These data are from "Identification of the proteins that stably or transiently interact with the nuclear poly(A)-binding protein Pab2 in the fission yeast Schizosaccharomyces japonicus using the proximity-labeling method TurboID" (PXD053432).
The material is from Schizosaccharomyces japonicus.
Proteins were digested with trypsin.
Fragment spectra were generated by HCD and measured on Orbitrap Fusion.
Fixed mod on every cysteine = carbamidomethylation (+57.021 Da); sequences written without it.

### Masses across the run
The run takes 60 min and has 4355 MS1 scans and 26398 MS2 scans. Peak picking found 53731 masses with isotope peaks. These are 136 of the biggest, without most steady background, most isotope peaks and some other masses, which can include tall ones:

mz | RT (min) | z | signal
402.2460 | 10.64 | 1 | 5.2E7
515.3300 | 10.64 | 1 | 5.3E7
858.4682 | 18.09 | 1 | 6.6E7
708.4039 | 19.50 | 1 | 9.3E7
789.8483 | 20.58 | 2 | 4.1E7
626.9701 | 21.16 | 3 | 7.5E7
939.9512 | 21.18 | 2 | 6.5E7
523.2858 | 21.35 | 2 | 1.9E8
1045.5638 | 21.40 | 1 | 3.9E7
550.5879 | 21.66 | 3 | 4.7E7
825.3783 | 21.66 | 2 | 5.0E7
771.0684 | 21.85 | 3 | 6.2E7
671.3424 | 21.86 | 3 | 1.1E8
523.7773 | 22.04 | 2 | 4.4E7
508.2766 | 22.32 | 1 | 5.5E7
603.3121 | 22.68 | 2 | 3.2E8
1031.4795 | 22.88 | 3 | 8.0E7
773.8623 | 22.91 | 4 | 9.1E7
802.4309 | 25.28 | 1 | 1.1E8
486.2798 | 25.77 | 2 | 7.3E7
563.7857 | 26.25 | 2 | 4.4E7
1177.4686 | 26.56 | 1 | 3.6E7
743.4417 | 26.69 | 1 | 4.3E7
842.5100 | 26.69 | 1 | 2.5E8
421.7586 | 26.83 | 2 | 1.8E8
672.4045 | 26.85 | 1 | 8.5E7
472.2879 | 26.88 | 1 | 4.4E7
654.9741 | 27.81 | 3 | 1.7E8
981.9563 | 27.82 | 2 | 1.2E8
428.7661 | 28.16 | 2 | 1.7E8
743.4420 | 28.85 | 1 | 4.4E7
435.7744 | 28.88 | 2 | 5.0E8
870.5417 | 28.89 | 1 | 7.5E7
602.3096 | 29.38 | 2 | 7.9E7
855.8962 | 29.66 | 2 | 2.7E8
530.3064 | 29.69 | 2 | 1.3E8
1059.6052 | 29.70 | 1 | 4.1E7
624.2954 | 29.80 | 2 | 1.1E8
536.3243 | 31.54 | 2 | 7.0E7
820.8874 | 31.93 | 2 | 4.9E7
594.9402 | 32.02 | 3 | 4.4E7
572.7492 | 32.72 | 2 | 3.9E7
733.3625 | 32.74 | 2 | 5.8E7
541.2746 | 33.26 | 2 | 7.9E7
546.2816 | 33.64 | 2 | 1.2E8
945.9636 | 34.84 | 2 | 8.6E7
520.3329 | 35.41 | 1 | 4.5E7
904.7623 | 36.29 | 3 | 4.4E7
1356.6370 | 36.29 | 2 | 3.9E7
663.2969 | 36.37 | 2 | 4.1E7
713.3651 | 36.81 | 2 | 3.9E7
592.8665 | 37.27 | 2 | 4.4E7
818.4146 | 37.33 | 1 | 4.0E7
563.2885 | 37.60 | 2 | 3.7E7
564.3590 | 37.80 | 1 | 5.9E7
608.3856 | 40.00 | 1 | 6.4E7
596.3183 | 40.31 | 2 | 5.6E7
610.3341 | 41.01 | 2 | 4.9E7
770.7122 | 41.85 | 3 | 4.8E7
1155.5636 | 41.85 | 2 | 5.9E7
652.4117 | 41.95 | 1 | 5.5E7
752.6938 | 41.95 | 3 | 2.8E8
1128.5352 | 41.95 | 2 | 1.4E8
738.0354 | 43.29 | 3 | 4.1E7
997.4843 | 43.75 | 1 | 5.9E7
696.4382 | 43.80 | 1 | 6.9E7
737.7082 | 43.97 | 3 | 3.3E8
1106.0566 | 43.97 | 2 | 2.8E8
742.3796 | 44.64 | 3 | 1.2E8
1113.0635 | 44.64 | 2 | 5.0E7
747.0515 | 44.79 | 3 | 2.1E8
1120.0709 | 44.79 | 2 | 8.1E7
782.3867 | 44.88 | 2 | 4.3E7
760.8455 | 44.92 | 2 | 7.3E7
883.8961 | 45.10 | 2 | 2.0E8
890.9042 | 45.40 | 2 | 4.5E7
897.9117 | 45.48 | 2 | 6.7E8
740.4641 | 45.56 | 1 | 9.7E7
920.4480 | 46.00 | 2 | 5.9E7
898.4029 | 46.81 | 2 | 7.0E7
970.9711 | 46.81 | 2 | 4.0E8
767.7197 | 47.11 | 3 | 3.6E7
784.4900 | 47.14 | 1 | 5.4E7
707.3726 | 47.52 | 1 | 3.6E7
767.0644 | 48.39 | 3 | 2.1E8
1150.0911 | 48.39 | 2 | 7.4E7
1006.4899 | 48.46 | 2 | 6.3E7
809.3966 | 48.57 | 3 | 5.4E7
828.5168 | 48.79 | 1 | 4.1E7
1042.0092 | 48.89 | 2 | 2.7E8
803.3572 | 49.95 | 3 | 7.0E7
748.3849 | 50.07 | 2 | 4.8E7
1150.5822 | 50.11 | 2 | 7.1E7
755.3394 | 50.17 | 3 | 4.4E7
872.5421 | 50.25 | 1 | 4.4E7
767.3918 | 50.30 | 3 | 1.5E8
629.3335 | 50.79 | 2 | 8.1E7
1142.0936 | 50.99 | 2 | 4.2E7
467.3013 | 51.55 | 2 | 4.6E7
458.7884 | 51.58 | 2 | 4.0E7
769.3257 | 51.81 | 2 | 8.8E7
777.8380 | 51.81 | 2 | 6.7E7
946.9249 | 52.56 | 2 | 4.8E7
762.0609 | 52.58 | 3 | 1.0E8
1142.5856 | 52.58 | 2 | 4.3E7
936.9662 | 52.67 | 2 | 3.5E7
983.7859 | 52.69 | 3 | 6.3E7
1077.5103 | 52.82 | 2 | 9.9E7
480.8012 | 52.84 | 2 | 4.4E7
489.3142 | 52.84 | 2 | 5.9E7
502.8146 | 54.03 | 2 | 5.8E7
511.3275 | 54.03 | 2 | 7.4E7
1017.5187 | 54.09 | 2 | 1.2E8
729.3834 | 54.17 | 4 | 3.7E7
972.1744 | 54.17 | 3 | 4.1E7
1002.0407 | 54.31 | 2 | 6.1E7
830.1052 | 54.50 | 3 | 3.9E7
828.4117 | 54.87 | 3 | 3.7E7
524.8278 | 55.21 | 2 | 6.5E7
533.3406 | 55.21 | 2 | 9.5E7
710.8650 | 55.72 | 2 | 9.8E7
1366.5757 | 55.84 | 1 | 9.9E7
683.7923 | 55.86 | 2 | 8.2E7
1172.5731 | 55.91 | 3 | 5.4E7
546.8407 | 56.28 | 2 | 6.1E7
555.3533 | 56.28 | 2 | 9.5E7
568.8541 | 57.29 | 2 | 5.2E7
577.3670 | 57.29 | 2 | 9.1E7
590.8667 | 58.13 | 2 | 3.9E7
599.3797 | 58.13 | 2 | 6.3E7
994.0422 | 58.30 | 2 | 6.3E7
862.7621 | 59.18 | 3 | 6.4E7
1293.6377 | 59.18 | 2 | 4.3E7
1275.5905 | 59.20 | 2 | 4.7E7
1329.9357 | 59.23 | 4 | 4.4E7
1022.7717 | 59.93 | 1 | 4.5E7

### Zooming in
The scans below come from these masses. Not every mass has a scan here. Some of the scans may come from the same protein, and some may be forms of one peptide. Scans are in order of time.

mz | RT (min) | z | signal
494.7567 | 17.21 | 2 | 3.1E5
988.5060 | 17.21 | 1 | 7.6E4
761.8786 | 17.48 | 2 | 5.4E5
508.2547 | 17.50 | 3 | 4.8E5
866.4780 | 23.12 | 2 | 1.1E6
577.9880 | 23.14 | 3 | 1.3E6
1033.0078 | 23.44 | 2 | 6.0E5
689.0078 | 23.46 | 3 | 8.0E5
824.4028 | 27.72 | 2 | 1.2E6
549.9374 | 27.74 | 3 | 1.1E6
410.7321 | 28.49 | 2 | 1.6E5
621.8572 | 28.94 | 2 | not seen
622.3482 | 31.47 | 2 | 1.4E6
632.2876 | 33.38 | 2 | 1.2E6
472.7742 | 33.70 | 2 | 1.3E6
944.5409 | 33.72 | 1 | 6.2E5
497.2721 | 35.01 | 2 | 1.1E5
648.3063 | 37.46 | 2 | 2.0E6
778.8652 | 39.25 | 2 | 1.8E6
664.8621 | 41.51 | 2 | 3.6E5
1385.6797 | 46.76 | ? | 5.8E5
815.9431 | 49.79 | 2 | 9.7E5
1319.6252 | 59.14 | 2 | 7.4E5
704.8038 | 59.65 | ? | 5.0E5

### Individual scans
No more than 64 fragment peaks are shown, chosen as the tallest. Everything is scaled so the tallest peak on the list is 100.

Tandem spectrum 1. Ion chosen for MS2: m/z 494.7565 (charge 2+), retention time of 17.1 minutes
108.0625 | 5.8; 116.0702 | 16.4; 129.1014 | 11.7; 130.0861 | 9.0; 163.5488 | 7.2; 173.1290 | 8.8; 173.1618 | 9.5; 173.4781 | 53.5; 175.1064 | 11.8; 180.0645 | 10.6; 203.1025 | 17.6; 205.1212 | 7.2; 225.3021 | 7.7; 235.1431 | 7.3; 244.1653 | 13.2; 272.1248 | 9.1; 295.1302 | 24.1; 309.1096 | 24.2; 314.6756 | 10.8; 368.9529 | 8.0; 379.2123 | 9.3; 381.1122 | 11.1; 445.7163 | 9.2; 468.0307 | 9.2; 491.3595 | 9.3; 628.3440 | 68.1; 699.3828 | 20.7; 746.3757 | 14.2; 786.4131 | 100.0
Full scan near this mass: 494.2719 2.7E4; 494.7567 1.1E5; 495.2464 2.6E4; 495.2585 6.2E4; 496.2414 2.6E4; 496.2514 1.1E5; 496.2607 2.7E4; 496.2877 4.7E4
Call: TTSAPNLER
How sure: 90%
Next best: none
Ions assigned:
786.4131  y7
628.3440  y5
699.3828  y6
203.1025  b2
175.1064  a2
314.6756  y5(2+)
272.1248  b3-H2O

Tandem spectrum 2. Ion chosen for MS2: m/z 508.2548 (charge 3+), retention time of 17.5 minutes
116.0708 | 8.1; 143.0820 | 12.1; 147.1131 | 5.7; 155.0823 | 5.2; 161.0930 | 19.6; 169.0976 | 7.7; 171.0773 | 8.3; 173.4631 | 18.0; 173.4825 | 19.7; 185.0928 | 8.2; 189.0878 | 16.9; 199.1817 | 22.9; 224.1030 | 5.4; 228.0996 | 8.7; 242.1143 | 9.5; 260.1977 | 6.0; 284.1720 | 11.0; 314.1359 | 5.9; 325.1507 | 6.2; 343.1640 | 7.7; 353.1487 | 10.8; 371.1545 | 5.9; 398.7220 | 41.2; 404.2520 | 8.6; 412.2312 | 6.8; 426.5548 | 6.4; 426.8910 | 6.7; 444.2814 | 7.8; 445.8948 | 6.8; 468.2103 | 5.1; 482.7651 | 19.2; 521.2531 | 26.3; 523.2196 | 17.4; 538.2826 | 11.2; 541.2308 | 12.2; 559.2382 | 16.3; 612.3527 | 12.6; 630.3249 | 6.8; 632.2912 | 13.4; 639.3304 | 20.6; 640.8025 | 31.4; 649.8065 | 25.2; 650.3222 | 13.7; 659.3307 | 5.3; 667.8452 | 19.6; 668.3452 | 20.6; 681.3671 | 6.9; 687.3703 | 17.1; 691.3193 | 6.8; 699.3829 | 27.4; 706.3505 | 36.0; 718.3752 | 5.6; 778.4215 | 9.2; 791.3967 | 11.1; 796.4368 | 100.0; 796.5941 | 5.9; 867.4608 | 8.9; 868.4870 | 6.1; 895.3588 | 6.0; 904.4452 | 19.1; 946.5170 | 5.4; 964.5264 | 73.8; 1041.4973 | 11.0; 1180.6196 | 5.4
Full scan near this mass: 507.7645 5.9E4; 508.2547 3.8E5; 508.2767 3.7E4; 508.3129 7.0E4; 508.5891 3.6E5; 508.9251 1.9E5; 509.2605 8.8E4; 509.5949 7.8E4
Call: STGPSEPAPSSLQHK
How sure: 99%
Next best: none
Ions assigned:
796.4368  y7
964.5264  y9
398.7220  y7(2+)
699.3829  y6
668.3452  y13(2+) 13C
639.3304  y12(2+)
161.0930  a2
667.8452  y13(2+)
482.7651  y9(2+)
189.0878  b2
559.2382  b6
612.3527  y5
541.2308  b6-H2O
538.2826  y10-H2O(2+)
284.1720  y2
242.1143  internal GPS
778.4215  y7-H2O
867.4608  y8
228.0996  b3-H2O
171.0773  b2-H2O
185.0928  internal PS
343.1640  b4
169.0976  internal PA
681.3671  y6-H2O
630.3249  y12-H2O(2+)
412.2312  y3
426.8910  y12(3+) 13C
426.5548  y12(3+)
325.1507  b4-H2O
314.1359  internal PSE
147.1131  y1
718.3752  y14(2+)
224.1030  internal GPS-H2O
946.5170  y9-H2O
659.3307  y13-NH3(2+)
155.0823  internal GP

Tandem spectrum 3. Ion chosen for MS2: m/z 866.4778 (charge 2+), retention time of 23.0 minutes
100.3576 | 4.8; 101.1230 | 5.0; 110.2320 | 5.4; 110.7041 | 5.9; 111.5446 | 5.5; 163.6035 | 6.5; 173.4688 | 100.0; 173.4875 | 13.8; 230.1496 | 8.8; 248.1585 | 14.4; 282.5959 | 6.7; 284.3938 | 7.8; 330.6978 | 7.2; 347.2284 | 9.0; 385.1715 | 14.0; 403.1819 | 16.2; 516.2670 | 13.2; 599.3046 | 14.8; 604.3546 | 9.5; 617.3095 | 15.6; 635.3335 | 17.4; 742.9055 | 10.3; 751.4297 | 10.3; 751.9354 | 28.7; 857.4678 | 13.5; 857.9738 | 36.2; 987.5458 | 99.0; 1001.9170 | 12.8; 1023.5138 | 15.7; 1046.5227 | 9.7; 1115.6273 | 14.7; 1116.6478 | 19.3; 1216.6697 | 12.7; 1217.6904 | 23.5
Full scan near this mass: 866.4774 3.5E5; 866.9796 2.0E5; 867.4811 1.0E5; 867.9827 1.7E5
Call: TETALTKPSGAAGTVVTK
How sure: 90%
Next best: none
Ions assigned:
987.5458  y11
857.9738  precursor-NH3(2+)
403.1819  b4
617.3095  b6
599.3046  b6-H2O
1115.6273  y12
248.1585  y2
385.1715  b4-H2O
857.4678  precursor-H2O(2+)
516.2670  b5
1216.6697  y13
751.4297  y16(2+)
742.9055  b16(2+)
604.3546  y6
347.2284  y3
230.1496  y2-H2O

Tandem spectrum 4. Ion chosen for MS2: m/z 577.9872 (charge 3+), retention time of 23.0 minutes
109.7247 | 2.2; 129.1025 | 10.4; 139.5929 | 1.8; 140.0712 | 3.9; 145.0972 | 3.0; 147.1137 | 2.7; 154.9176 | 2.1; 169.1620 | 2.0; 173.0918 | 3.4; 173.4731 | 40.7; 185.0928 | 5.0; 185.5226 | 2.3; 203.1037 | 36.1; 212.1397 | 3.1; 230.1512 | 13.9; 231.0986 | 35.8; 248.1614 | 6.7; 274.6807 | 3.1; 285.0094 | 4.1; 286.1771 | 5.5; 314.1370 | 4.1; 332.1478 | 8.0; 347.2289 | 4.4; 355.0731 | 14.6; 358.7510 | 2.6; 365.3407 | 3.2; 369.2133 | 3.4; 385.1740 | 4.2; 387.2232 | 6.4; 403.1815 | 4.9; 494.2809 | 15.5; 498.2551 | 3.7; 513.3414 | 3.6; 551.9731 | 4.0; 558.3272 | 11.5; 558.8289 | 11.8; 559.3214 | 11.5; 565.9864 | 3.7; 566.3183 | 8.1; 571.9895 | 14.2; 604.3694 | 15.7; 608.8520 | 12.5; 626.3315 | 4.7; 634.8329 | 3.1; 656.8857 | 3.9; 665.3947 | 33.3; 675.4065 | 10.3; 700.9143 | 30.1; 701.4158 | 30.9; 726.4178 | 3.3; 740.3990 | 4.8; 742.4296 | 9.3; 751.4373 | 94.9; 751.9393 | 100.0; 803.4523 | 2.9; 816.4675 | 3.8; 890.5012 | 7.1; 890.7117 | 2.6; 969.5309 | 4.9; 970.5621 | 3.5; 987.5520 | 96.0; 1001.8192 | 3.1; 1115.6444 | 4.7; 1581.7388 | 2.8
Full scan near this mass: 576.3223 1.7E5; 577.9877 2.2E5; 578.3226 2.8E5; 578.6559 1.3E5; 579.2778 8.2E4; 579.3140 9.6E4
The same neutral mass as scan 3, in a different charge state and at about the same time. Recurring here: that scan's b4, y2, y3, y6, y11, y12 and y16(2+).
Call: TETALTKPSGAAGTVVTK
How sure: 99%
Next best: none
Ions assigned:
751.9393  y16(2+) 13C
987.5520  y11
751.4373  y16(2+)
203.1037  a2
231.0986  b2
665.3947  y14(2+)
701.4158  y15(2+) 13C
700.9143  y15(2+)
604.3694  y6
494.2809  y11(2+)
571.9895  precursor-H2O(3+)
230.1512  y2-H2O
608.8520  y13(2+)
558.8289  y12(2+) 13C
558.3272  y12(2+)
129.1025  y1-H2O
675.4065  y7
742.4296  y16-H2O(2+)
332.1478  b3
890.5012  y10
248.1614  y2
387.2232  internal TALT
286.1771  internal TAL
185.0928  internal PS
403.1815  b4
1115.6444  y12
347.2289  y3
385.1740  b4-H2O
314.1370  b3-H2O
656.8857  y14-NH3(2+)
498.2551  b5-H2O
173.0918  internal TA
634.8329  b14-H2O(2+)
145.0972  internal TA-CO
147.1137  y1

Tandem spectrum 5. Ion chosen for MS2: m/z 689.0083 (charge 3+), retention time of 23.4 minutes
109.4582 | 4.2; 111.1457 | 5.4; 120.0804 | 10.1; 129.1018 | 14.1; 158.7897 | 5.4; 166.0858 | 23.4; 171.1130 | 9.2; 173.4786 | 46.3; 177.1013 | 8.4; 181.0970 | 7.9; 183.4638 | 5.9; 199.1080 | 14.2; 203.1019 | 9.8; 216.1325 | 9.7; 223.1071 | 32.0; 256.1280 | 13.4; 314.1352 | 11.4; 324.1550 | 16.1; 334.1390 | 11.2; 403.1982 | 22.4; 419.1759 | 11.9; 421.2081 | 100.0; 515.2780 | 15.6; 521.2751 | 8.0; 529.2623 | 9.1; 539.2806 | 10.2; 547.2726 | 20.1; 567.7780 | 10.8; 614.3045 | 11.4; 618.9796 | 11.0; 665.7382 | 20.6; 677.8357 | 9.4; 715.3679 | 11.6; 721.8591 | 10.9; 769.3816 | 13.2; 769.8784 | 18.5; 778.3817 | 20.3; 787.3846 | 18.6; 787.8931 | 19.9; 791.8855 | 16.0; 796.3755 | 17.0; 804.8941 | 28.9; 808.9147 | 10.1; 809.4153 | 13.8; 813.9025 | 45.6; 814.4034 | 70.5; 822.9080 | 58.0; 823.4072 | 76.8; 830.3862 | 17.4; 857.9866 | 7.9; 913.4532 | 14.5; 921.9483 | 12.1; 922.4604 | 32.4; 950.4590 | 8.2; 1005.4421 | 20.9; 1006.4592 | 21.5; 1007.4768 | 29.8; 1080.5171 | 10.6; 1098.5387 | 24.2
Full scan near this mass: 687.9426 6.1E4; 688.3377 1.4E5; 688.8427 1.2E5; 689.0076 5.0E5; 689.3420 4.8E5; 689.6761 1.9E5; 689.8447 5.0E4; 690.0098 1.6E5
Call: TTESKPADKPASGTTTAPTGF
How sure: 99%
Next best: none
Ions assigned:
421.2081  y4
823.4072  b17(2+) 13C
814.4034  b17-NH3(2+)
822.9080  b17(2+)
813.9025  b17-H2O(2+)
223.1071  y2
166.0858  y1
403.1982  y4-H2O
778.3817  b16-H2O(2+)
547.2726  b5
787.8931  b16(2+) 13C
787.3846  b16(2+)
830.3862  b8
324.1550  y3
913.4532  b19-NH3(2+)
199.1080  internal PT
256.1280  internal PAS
921.9483  b19(2+)
419.1759  b4
715.3679  b7
314.1352  b3-H2O
120.0804  imm F
203.1019  b2
216.1325  internal SK
677.8357  b14-NH3(2+)
171.1130  internal PT-CO
529.2623  b5-H2O
950.4590  b20(2+)
181.0970  internal PT-H2O

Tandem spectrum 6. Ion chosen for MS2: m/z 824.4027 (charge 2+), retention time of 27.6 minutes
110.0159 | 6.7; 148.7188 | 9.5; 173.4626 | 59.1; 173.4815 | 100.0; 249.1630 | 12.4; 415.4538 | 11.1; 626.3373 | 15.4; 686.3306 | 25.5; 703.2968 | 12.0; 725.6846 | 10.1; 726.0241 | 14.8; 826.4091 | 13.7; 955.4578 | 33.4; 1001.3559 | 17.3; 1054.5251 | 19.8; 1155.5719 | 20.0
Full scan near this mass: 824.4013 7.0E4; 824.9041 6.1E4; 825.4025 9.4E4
Call: LYSETVEAEHLSNR
How sure: 90%
Next best: none
Ions assigned:
955.4578  y8
686.3306  y12(2+)
1155.5719  y10
1054.5251  y9
626.3373  y5
826.4091  y7
249.1630  a2

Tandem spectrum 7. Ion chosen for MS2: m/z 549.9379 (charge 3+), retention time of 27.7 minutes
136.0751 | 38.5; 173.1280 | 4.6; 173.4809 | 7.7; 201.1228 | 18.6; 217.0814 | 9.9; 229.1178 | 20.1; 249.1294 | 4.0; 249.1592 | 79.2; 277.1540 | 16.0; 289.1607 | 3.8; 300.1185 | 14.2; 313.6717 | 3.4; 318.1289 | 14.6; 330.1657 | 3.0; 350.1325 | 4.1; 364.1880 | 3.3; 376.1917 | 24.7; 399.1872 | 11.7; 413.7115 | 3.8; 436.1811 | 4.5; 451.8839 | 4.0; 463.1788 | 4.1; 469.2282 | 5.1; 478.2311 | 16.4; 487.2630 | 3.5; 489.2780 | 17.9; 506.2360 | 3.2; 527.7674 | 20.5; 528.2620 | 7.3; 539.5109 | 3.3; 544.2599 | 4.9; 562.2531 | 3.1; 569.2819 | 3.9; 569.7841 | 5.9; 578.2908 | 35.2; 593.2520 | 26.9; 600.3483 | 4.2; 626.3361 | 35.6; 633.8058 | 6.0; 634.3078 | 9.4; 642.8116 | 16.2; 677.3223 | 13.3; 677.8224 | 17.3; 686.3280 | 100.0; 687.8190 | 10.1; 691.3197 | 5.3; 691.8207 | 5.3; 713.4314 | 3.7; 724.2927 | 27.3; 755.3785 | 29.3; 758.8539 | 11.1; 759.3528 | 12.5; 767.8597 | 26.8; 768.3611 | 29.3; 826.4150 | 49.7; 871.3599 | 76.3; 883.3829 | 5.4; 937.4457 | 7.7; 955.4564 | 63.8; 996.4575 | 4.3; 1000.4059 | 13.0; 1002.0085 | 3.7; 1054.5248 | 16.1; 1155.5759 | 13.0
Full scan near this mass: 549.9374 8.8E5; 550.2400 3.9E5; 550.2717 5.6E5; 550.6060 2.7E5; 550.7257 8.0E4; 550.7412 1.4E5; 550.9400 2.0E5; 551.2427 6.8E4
The same neutral mass as scan 6, at another charge and at about the same time. Recurring here: scan 6's y5, y7, y8, y9, y10 and y12(2+).
Call: LYSETVEAEHLSNR
How sure: 99%
Next best: none
Ions assigned:
686.3280  y12(2+)
249.1592  a2
955.4564  y8
826.4150  y7
136.0751  imm Y
626.3361  y5
578.2908  y10(2+)
755.3785  y6
768.3611  y13(2+) 13C
767.8597  y13(2+)
376.1917  y3
527.7674  y9(2+)
201.1228  internal TV
489.2780  y4
677.8224  y12-H2O(2+) 13C
478.2311  y8(2+)
642.8116  y11(2+)
1054.5248  y9
277.1540  b2
318.1289  internal SET
300.1185  internal SET-H2O
677.3223  y12-H2O(2+)
1155.5759  y10
759.3528  y13-NH3(2+)
758.8539  y13-H2O(2+)
217.0814  internal SE
937.4457  y8-H2O
633.8058  y11-H2O(2+)
469.2282  y8-H2O(2+)
544.2599  precursor-NH3(3+)
173.1280  internal TV-CO
569.2819  y10-H2O(2+)
413.7115  y7(2+)
289.1607  y2
313.6717  y5(2+)
364.1880  b3
330.1657  internal ETV
Probable second peptide in the scan: VEFMDDTSR (2+), giving b2 229.1178, y5 593.2520, y6 724.2927, y7 871.3599, y8 1000.4059

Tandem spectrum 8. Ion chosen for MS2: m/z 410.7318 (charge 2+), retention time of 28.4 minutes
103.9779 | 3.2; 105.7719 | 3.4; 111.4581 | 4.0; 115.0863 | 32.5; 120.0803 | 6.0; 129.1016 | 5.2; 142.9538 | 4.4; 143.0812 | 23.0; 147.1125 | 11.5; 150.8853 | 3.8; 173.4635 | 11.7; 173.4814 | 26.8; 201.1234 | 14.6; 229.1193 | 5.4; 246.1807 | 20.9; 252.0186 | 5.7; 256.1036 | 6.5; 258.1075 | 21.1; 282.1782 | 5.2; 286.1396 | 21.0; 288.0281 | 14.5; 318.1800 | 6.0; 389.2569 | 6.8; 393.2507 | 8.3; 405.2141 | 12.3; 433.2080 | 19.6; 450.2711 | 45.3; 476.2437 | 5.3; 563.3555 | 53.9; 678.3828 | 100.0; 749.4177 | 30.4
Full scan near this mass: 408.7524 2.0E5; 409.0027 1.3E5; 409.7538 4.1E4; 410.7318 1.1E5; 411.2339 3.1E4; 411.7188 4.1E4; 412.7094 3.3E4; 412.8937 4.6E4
Call: no peptide assigned

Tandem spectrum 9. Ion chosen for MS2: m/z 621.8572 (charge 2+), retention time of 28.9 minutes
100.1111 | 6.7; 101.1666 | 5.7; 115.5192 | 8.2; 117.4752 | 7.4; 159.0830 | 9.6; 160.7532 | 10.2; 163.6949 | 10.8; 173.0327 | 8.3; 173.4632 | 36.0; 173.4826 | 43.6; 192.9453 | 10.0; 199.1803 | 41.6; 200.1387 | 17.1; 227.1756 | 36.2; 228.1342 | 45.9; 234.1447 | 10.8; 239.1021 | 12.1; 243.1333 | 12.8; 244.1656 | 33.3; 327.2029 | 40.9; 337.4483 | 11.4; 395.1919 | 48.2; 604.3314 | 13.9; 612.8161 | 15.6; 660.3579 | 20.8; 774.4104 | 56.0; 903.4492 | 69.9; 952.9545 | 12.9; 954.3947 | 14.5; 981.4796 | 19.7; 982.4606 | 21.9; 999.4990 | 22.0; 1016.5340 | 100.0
Call: ILLENGQQISK
How sure: 90%
Next best: none
Ions assigned:
1016.5340  y9
903.4492  y8
774.4104  y7
199.1803  a2
227.1756  b2
999.4990  y9-NH3
660.3579  y6
243.1333  internal LE
234.1447  y2

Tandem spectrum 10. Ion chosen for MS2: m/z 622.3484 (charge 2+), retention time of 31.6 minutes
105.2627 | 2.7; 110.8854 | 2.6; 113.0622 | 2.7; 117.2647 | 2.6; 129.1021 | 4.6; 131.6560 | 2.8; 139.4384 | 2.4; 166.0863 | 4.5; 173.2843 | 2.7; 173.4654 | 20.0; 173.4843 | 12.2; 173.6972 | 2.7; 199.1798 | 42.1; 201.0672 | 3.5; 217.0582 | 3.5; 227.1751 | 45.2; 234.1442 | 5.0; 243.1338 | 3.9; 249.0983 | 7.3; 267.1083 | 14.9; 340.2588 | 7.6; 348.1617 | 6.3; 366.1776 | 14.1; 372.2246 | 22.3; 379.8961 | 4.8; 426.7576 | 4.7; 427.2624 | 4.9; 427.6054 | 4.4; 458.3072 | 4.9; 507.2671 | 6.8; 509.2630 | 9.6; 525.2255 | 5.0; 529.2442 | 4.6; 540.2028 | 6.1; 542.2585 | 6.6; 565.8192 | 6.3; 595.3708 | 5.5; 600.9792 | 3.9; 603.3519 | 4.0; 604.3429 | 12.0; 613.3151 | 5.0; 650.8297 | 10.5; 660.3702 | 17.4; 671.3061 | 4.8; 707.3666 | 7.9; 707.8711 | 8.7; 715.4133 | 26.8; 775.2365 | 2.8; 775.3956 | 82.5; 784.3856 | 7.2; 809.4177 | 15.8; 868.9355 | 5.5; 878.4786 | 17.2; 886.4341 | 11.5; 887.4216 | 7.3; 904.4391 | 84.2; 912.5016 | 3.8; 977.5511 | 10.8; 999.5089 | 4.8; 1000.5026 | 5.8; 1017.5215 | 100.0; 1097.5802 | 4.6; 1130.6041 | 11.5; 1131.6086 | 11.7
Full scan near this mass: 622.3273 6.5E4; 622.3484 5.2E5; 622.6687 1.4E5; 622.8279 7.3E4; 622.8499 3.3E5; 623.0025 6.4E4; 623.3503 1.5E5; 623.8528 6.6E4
Against scan 9, this peptide measures about 0.98 Da heavier. Recurring here: that scan's b2, y2 and y6. Moved by the same mass: scan 9's y7 to 775.3956, y8 to 904.4391, y9 to 1017.5215.
Call: ILLEN[+0.9840]GQQISK
How sure: 99%
Next best: none
Ions assigned:
1017.5215  y9
904.4391  y8
775.3956  y7
227.1751  b2
199.1798  a2
660.3702  y6
1131.6086  y10 13C
886.4341  y8-H2O
1130.6041  y10
509.2630  y9(2+)
340.2588  b3
1000.5026  y9-NH3
234.1442  y2
999.5089  y9-H2O
1097.5802  b10
129.1021  y1-H2O
603.3519  y5
243.1338  internal LE

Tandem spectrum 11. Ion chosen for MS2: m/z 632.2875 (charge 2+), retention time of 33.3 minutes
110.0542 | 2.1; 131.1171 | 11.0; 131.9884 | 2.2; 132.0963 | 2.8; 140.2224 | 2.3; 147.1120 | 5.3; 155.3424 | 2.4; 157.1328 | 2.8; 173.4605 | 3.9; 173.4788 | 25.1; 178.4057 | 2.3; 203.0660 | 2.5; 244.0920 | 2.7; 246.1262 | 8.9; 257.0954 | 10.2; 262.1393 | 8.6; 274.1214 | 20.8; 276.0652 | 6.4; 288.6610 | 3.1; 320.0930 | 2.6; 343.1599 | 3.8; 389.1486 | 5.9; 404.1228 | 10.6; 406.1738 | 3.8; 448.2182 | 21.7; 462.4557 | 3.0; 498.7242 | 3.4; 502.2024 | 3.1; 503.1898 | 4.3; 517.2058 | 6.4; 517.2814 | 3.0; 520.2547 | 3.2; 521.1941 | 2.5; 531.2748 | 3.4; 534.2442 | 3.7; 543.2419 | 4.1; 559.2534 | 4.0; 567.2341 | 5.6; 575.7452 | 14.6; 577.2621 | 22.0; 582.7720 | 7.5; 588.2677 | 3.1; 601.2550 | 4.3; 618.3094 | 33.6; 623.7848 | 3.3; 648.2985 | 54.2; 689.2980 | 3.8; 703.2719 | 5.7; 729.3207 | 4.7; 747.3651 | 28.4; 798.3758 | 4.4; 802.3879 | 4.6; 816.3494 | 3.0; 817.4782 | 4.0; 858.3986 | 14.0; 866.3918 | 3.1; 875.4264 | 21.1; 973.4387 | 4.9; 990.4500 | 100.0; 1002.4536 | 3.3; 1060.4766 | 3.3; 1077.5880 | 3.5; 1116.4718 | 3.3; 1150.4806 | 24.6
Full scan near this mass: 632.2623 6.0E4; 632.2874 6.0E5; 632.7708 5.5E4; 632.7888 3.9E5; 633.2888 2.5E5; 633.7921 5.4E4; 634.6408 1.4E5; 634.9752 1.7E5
Call: LCDQVAEWDK
How sure: 99%
Next best: none
Ions assigned:
990.4500  y8
648.2985  y5
747.3651  y6
1150.4806  y9
577.2621  y4
448.2182  y3
875.4264  y7
274.1214  b2
575.7452  y9(2+)
858.3986  y7-NH3
404.1228  internal CDQ
246.1262  a2
262.1393  y2
517.2058  b4
276.0652  internal CD
389.1486  b3
567.2341  y9-NH3(2+)
147.1120  y1
503.1898  internal CDQV
559.2534  y4-H2O
343.1599  internal DQV
816.3494  b7
244.0920  internal DQ

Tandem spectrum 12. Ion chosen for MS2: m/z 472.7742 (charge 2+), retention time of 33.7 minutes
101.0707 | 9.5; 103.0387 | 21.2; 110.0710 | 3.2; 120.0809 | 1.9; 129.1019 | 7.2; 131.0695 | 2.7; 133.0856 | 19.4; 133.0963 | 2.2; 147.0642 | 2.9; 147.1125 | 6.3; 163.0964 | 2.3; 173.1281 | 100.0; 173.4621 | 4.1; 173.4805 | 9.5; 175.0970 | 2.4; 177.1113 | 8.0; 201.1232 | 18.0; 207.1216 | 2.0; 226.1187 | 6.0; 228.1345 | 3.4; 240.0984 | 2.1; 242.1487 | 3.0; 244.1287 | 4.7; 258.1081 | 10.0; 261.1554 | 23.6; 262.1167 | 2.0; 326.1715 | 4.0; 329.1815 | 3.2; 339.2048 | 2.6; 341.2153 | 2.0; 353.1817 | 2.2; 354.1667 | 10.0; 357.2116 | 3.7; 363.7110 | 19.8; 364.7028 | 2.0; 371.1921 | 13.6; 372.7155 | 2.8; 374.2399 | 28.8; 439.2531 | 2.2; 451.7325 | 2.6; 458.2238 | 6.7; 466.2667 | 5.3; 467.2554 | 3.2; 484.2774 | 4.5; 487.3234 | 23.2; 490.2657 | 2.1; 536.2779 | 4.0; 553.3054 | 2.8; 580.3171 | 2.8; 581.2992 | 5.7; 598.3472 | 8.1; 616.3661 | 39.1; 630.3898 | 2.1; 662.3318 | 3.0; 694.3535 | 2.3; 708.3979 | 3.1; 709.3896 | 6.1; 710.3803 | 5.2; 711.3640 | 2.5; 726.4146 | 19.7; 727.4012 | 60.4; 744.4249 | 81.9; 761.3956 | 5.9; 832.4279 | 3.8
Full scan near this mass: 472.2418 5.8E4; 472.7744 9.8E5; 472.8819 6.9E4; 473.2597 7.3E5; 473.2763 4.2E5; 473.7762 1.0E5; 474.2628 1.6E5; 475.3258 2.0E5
Call: SLQEILNK
How sure: 99%
Next best: none
Ions assigned:
173.1281  a2
744.4249  y6
727.4012  y6-NH3
616.3661  y5
374.2399  y3
261.1554  y2
487.3234  y4
363.7110  y6-H2O(2+)
726.4146  y6-H2O
201.1232  b2
371.1921  internal LQE
258.1081  internal QE
101.0707  imm Q
129.1019  y1-H2O
458.2238  b4
147.1125  y1
244.1287  y2-NH3
484.2774  internal LQEI
357.2116  y3-NH3
228.1345  internal LN
329.1815  b3
242.1487  internal LQ
372.7155  y6(2+)
353.1817  internal LQE-H2O
240.0984  internal QE-H2O
341.2153  internal ILN

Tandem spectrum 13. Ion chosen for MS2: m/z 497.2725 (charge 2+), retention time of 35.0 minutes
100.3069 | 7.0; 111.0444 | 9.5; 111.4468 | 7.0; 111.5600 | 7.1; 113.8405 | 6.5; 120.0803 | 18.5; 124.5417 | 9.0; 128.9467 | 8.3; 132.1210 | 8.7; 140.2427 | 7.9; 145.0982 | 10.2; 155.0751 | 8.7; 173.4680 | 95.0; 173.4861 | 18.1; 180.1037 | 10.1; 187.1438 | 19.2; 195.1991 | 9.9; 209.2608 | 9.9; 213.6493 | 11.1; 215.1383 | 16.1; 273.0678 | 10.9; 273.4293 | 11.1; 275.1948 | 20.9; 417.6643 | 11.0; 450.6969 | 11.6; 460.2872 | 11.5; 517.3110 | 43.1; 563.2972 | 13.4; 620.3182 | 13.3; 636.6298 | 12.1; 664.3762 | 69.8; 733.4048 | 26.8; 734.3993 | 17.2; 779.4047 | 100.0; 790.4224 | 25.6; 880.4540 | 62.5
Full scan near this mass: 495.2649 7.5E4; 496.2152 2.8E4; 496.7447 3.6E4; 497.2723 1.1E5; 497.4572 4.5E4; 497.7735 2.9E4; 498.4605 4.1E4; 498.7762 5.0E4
Call: ITDFGLATR
How sure: 99%
Next best: none
Ions assigned:
779.4047  y7
664.3762  y6
880.4540  y8
517.3110  y5
187.1438  a2
120.0803  imm F
215.1383  b2
460.2872  y4

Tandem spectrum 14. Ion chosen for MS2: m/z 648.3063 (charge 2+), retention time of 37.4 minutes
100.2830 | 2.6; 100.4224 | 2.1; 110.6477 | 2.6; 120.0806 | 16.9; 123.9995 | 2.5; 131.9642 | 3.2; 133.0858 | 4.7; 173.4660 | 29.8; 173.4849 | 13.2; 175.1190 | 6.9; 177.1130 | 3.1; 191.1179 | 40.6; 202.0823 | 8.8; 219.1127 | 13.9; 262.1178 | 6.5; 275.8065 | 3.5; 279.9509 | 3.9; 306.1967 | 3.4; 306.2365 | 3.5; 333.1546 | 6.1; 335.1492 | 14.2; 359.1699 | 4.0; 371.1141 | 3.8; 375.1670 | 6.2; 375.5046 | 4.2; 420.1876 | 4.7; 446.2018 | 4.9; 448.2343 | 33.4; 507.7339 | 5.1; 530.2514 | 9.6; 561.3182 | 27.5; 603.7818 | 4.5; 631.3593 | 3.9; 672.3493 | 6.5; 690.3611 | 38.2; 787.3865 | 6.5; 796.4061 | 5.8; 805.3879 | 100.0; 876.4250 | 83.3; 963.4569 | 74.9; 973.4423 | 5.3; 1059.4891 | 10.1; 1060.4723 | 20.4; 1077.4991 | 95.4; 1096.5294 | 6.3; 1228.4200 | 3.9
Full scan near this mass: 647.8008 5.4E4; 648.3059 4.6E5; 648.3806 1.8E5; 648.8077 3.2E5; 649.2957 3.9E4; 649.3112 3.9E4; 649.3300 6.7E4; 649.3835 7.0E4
Call: AFNSADEILCR
How sure: 99%
Next best: none
Ions assigned:
805.3879  y6
1077.4991  y9
876.4250  y7
963.4569  y8
191.1179  a2
690.3611  y5
448.2343  y3
561.3182  y4
1060.4723  y9-NH3
120.0806  imm F
335.1492  y2
219.1127  b2
1059.4891  y9-H2O
530.2514  y9-H2O(2+)
202.0823  internal NS
175.1190  y1
672.3493  y5-H2O
262.1178  internal FN
333.1546  b3
420.1876  b4
603.7818  y10-H2O(2+)

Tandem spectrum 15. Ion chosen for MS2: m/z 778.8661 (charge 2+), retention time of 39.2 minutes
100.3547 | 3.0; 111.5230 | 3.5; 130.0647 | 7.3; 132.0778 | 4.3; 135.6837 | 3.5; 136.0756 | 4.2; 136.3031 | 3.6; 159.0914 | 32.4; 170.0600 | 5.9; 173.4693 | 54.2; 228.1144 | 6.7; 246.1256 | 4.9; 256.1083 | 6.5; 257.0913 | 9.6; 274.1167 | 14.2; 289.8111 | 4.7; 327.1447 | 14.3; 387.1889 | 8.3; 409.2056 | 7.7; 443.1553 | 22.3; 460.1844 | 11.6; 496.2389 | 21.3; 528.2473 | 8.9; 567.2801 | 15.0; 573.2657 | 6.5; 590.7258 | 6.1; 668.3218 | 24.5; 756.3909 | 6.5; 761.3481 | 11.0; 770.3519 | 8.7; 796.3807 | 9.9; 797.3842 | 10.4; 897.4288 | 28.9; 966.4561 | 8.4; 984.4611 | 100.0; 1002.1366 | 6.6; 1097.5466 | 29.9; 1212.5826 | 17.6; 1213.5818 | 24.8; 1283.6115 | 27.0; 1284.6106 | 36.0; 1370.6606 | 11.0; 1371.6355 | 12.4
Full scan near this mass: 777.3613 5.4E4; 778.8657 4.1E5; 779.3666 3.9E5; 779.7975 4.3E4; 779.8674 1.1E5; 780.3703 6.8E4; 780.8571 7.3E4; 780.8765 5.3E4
Call: WSADLSTQTASFDK
How sure: 99%
Next best: none
Ions assigned:
984.4611  y9
1284.6106  y12 13C
159.0914  imm W
1097.5466  y10
897.4288  y8
1283.6115  y12
1213.5818  y11 13C
668.3218  y6
496.2389  y4
1212.5826  y11
567.2801  y5
327.1447  b3-H2O
274.1167  b2
460.1844  b4
761.3481  b7
1370.6606  y13
796.3807  y7
770.3519  precursor-NH3(2+)
966.4561  y9-H2O
387.1889  internal SADL
409.2056  y3
573.2657  b5
256.1083  b2-H2O
246.1256  a2

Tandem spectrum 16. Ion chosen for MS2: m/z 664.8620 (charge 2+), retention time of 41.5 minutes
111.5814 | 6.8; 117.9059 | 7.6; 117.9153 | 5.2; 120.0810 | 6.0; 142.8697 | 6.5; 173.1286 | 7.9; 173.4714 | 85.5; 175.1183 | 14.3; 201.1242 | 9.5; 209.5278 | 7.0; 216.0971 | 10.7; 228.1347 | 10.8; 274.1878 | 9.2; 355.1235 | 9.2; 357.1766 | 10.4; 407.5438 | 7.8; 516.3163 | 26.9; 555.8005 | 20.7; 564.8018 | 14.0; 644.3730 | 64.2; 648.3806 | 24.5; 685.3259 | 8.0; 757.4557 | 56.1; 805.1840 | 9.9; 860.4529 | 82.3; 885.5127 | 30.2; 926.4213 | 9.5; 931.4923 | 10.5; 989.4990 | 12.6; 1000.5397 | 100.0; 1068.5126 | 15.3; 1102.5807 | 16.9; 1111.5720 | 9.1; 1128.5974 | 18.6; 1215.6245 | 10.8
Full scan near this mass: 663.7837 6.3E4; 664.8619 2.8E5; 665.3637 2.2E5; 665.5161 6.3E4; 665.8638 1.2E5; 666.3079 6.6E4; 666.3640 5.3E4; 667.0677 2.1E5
Call: LSQDQLQELVR
How sure: 99%
Next best: none
Ions assigned:
1000.5397  y8
644.3730  y5
757.4557  y6
885.5127  y7
516.3163  y4
555.8005  y9-H2O(2+)
1128.5974  y9
175.1183  y1
564.8018  y9(2+)
1215.6245  y10
216.0971  internal SQ
357.1766  internal DQL
201.1242  b2
274.1878  y2
1111.5720  y9-NH3
173.1286  a2
Probable second peptide in the scan: AGVLEPEGMVSIK (2+), giving b3 228.1347, y8 860.4529, y9 989.4990, y10 1102.5807

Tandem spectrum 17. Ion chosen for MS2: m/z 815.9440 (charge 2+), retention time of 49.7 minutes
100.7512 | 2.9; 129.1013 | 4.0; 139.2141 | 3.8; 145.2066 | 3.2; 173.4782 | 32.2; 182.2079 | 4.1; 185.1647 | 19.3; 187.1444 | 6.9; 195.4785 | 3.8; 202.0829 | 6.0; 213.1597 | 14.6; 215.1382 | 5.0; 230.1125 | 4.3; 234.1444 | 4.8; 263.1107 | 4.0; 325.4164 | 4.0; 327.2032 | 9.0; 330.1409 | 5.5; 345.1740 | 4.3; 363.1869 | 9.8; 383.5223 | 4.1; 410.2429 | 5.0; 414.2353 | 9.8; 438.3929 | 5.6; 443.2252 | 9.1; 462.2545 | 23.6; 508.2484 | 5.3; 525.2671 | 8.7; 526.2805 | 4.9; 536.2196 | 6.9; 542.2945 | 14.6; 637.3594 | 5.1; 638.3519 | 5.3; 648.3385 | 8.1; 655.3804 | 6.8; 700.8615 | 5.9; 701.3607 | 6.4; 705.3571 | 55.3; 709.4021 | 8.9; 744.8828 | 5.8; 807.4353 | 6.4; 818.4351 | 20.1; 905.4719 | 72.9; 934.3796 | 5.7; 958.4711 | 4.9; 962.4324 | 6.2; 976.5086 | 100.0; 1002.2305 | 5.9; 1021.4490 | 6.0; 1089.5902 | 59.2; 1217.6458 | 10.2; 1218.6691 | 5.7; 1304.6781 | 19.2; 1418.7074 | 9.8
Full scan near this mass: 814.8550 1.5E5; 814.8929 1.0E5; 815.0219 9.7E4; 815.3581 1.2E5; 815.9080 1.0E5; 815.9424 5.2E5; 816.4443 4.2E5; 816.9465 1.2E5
Call: VLNSQLASLGWVESK
How sure: 99%
Next best: none
Ions assigned:
976.5086  y9
905.4719  y8
1089.5902  y10
705.3571  y6
462.2545  y4
818.4351  y7
185.1647  a2
1304.6781  y12
213.1597  b2
542.2945  b5
1217.6458  y11
414.2353  b4
363.1869  y3
1418.7074  y13
443.2252  internal LNSQ
327.2032  b3
525.2671  b5-NH3
648.3385  y5
655.3804  b6
701.3607  y13-NH3(2+)
807.4353  precursor-NH3(2+)
202.0829  internal NS
700.8615  y13-H2O(2+)
330.1409  internal NSQ
638.3519  b6-NH3
637.3594  b6-H2O
234.1444  y2
345.1740  y3-H2O
129.1013  y1-H2O

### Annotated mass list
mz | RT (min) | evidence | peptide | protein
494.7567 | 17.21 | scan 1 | TTSAPNLER | nsp1
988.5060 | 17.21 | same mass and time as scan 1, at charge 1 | TTSAPNLER | nsp1
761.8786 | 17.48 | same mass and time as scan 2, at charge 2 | STGPSEPAPSSLQHK | nsp1
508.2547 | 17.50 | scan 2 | STGPSEPAPSSLQHK | nsp1
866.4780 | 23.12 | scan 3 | TETALTKPSGAAGTVVTK | nsp1
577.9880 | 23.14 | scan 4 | TETALTKPSGAAGTVVTK | nsp1
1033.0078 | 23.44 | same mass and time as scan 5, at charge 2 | TTESKPADKPASGTTTAPTGF | nsp1
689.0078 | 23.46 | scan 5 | TTESKPADKPASGTTTAPTGF | nsp1
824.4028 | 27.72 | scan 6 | LYSETVEAEHLSNR | nsp1
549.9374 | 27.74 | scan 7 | LYSETVEAEHLSNR | nsp1
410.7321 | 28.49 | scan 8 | unlabelled | -
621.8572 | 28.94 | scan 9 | ILLENGQQISK | nsp1
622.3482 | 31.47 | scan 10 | ILLEN[+0.9840]GQQISK | nsp1
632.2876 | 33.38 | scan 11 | LCDQVAEWDK | nsp1
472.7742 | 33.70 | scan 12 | SLQEILNK | nsp1
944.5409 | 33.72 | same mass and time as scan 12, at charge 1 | SLQEILNK | nsp1
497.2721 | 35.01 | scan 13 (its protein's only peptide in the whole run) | ITDFGLATR | ksp1 (rests on one peptide)
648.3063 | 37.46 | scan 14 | AFNSADEILCR | nsp1
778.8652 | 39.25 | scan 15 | WSADLSTQTASFDK | nsp1
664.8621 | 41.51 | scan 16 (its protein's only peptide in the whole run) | LSQDQLQELVR | ncs1 (rests on one peptide)
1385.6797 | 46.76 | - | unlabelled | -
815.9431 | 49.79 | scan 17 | VLNSQLASLGWVESK | nsp1
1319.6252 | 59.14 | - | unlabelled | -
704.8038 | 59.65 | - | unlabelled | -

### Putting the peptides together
- Scans 1, 2, 3, 4, 5, 6, 7, 9, 10, 11, 12, 14, 15 and 17: 11 peptides of Nucleoporin NSP1 (nsp1, B6K209). These scans cover residues 309-329, 345-434, 467-475, 478-488 and 519-533 of its 553 residues.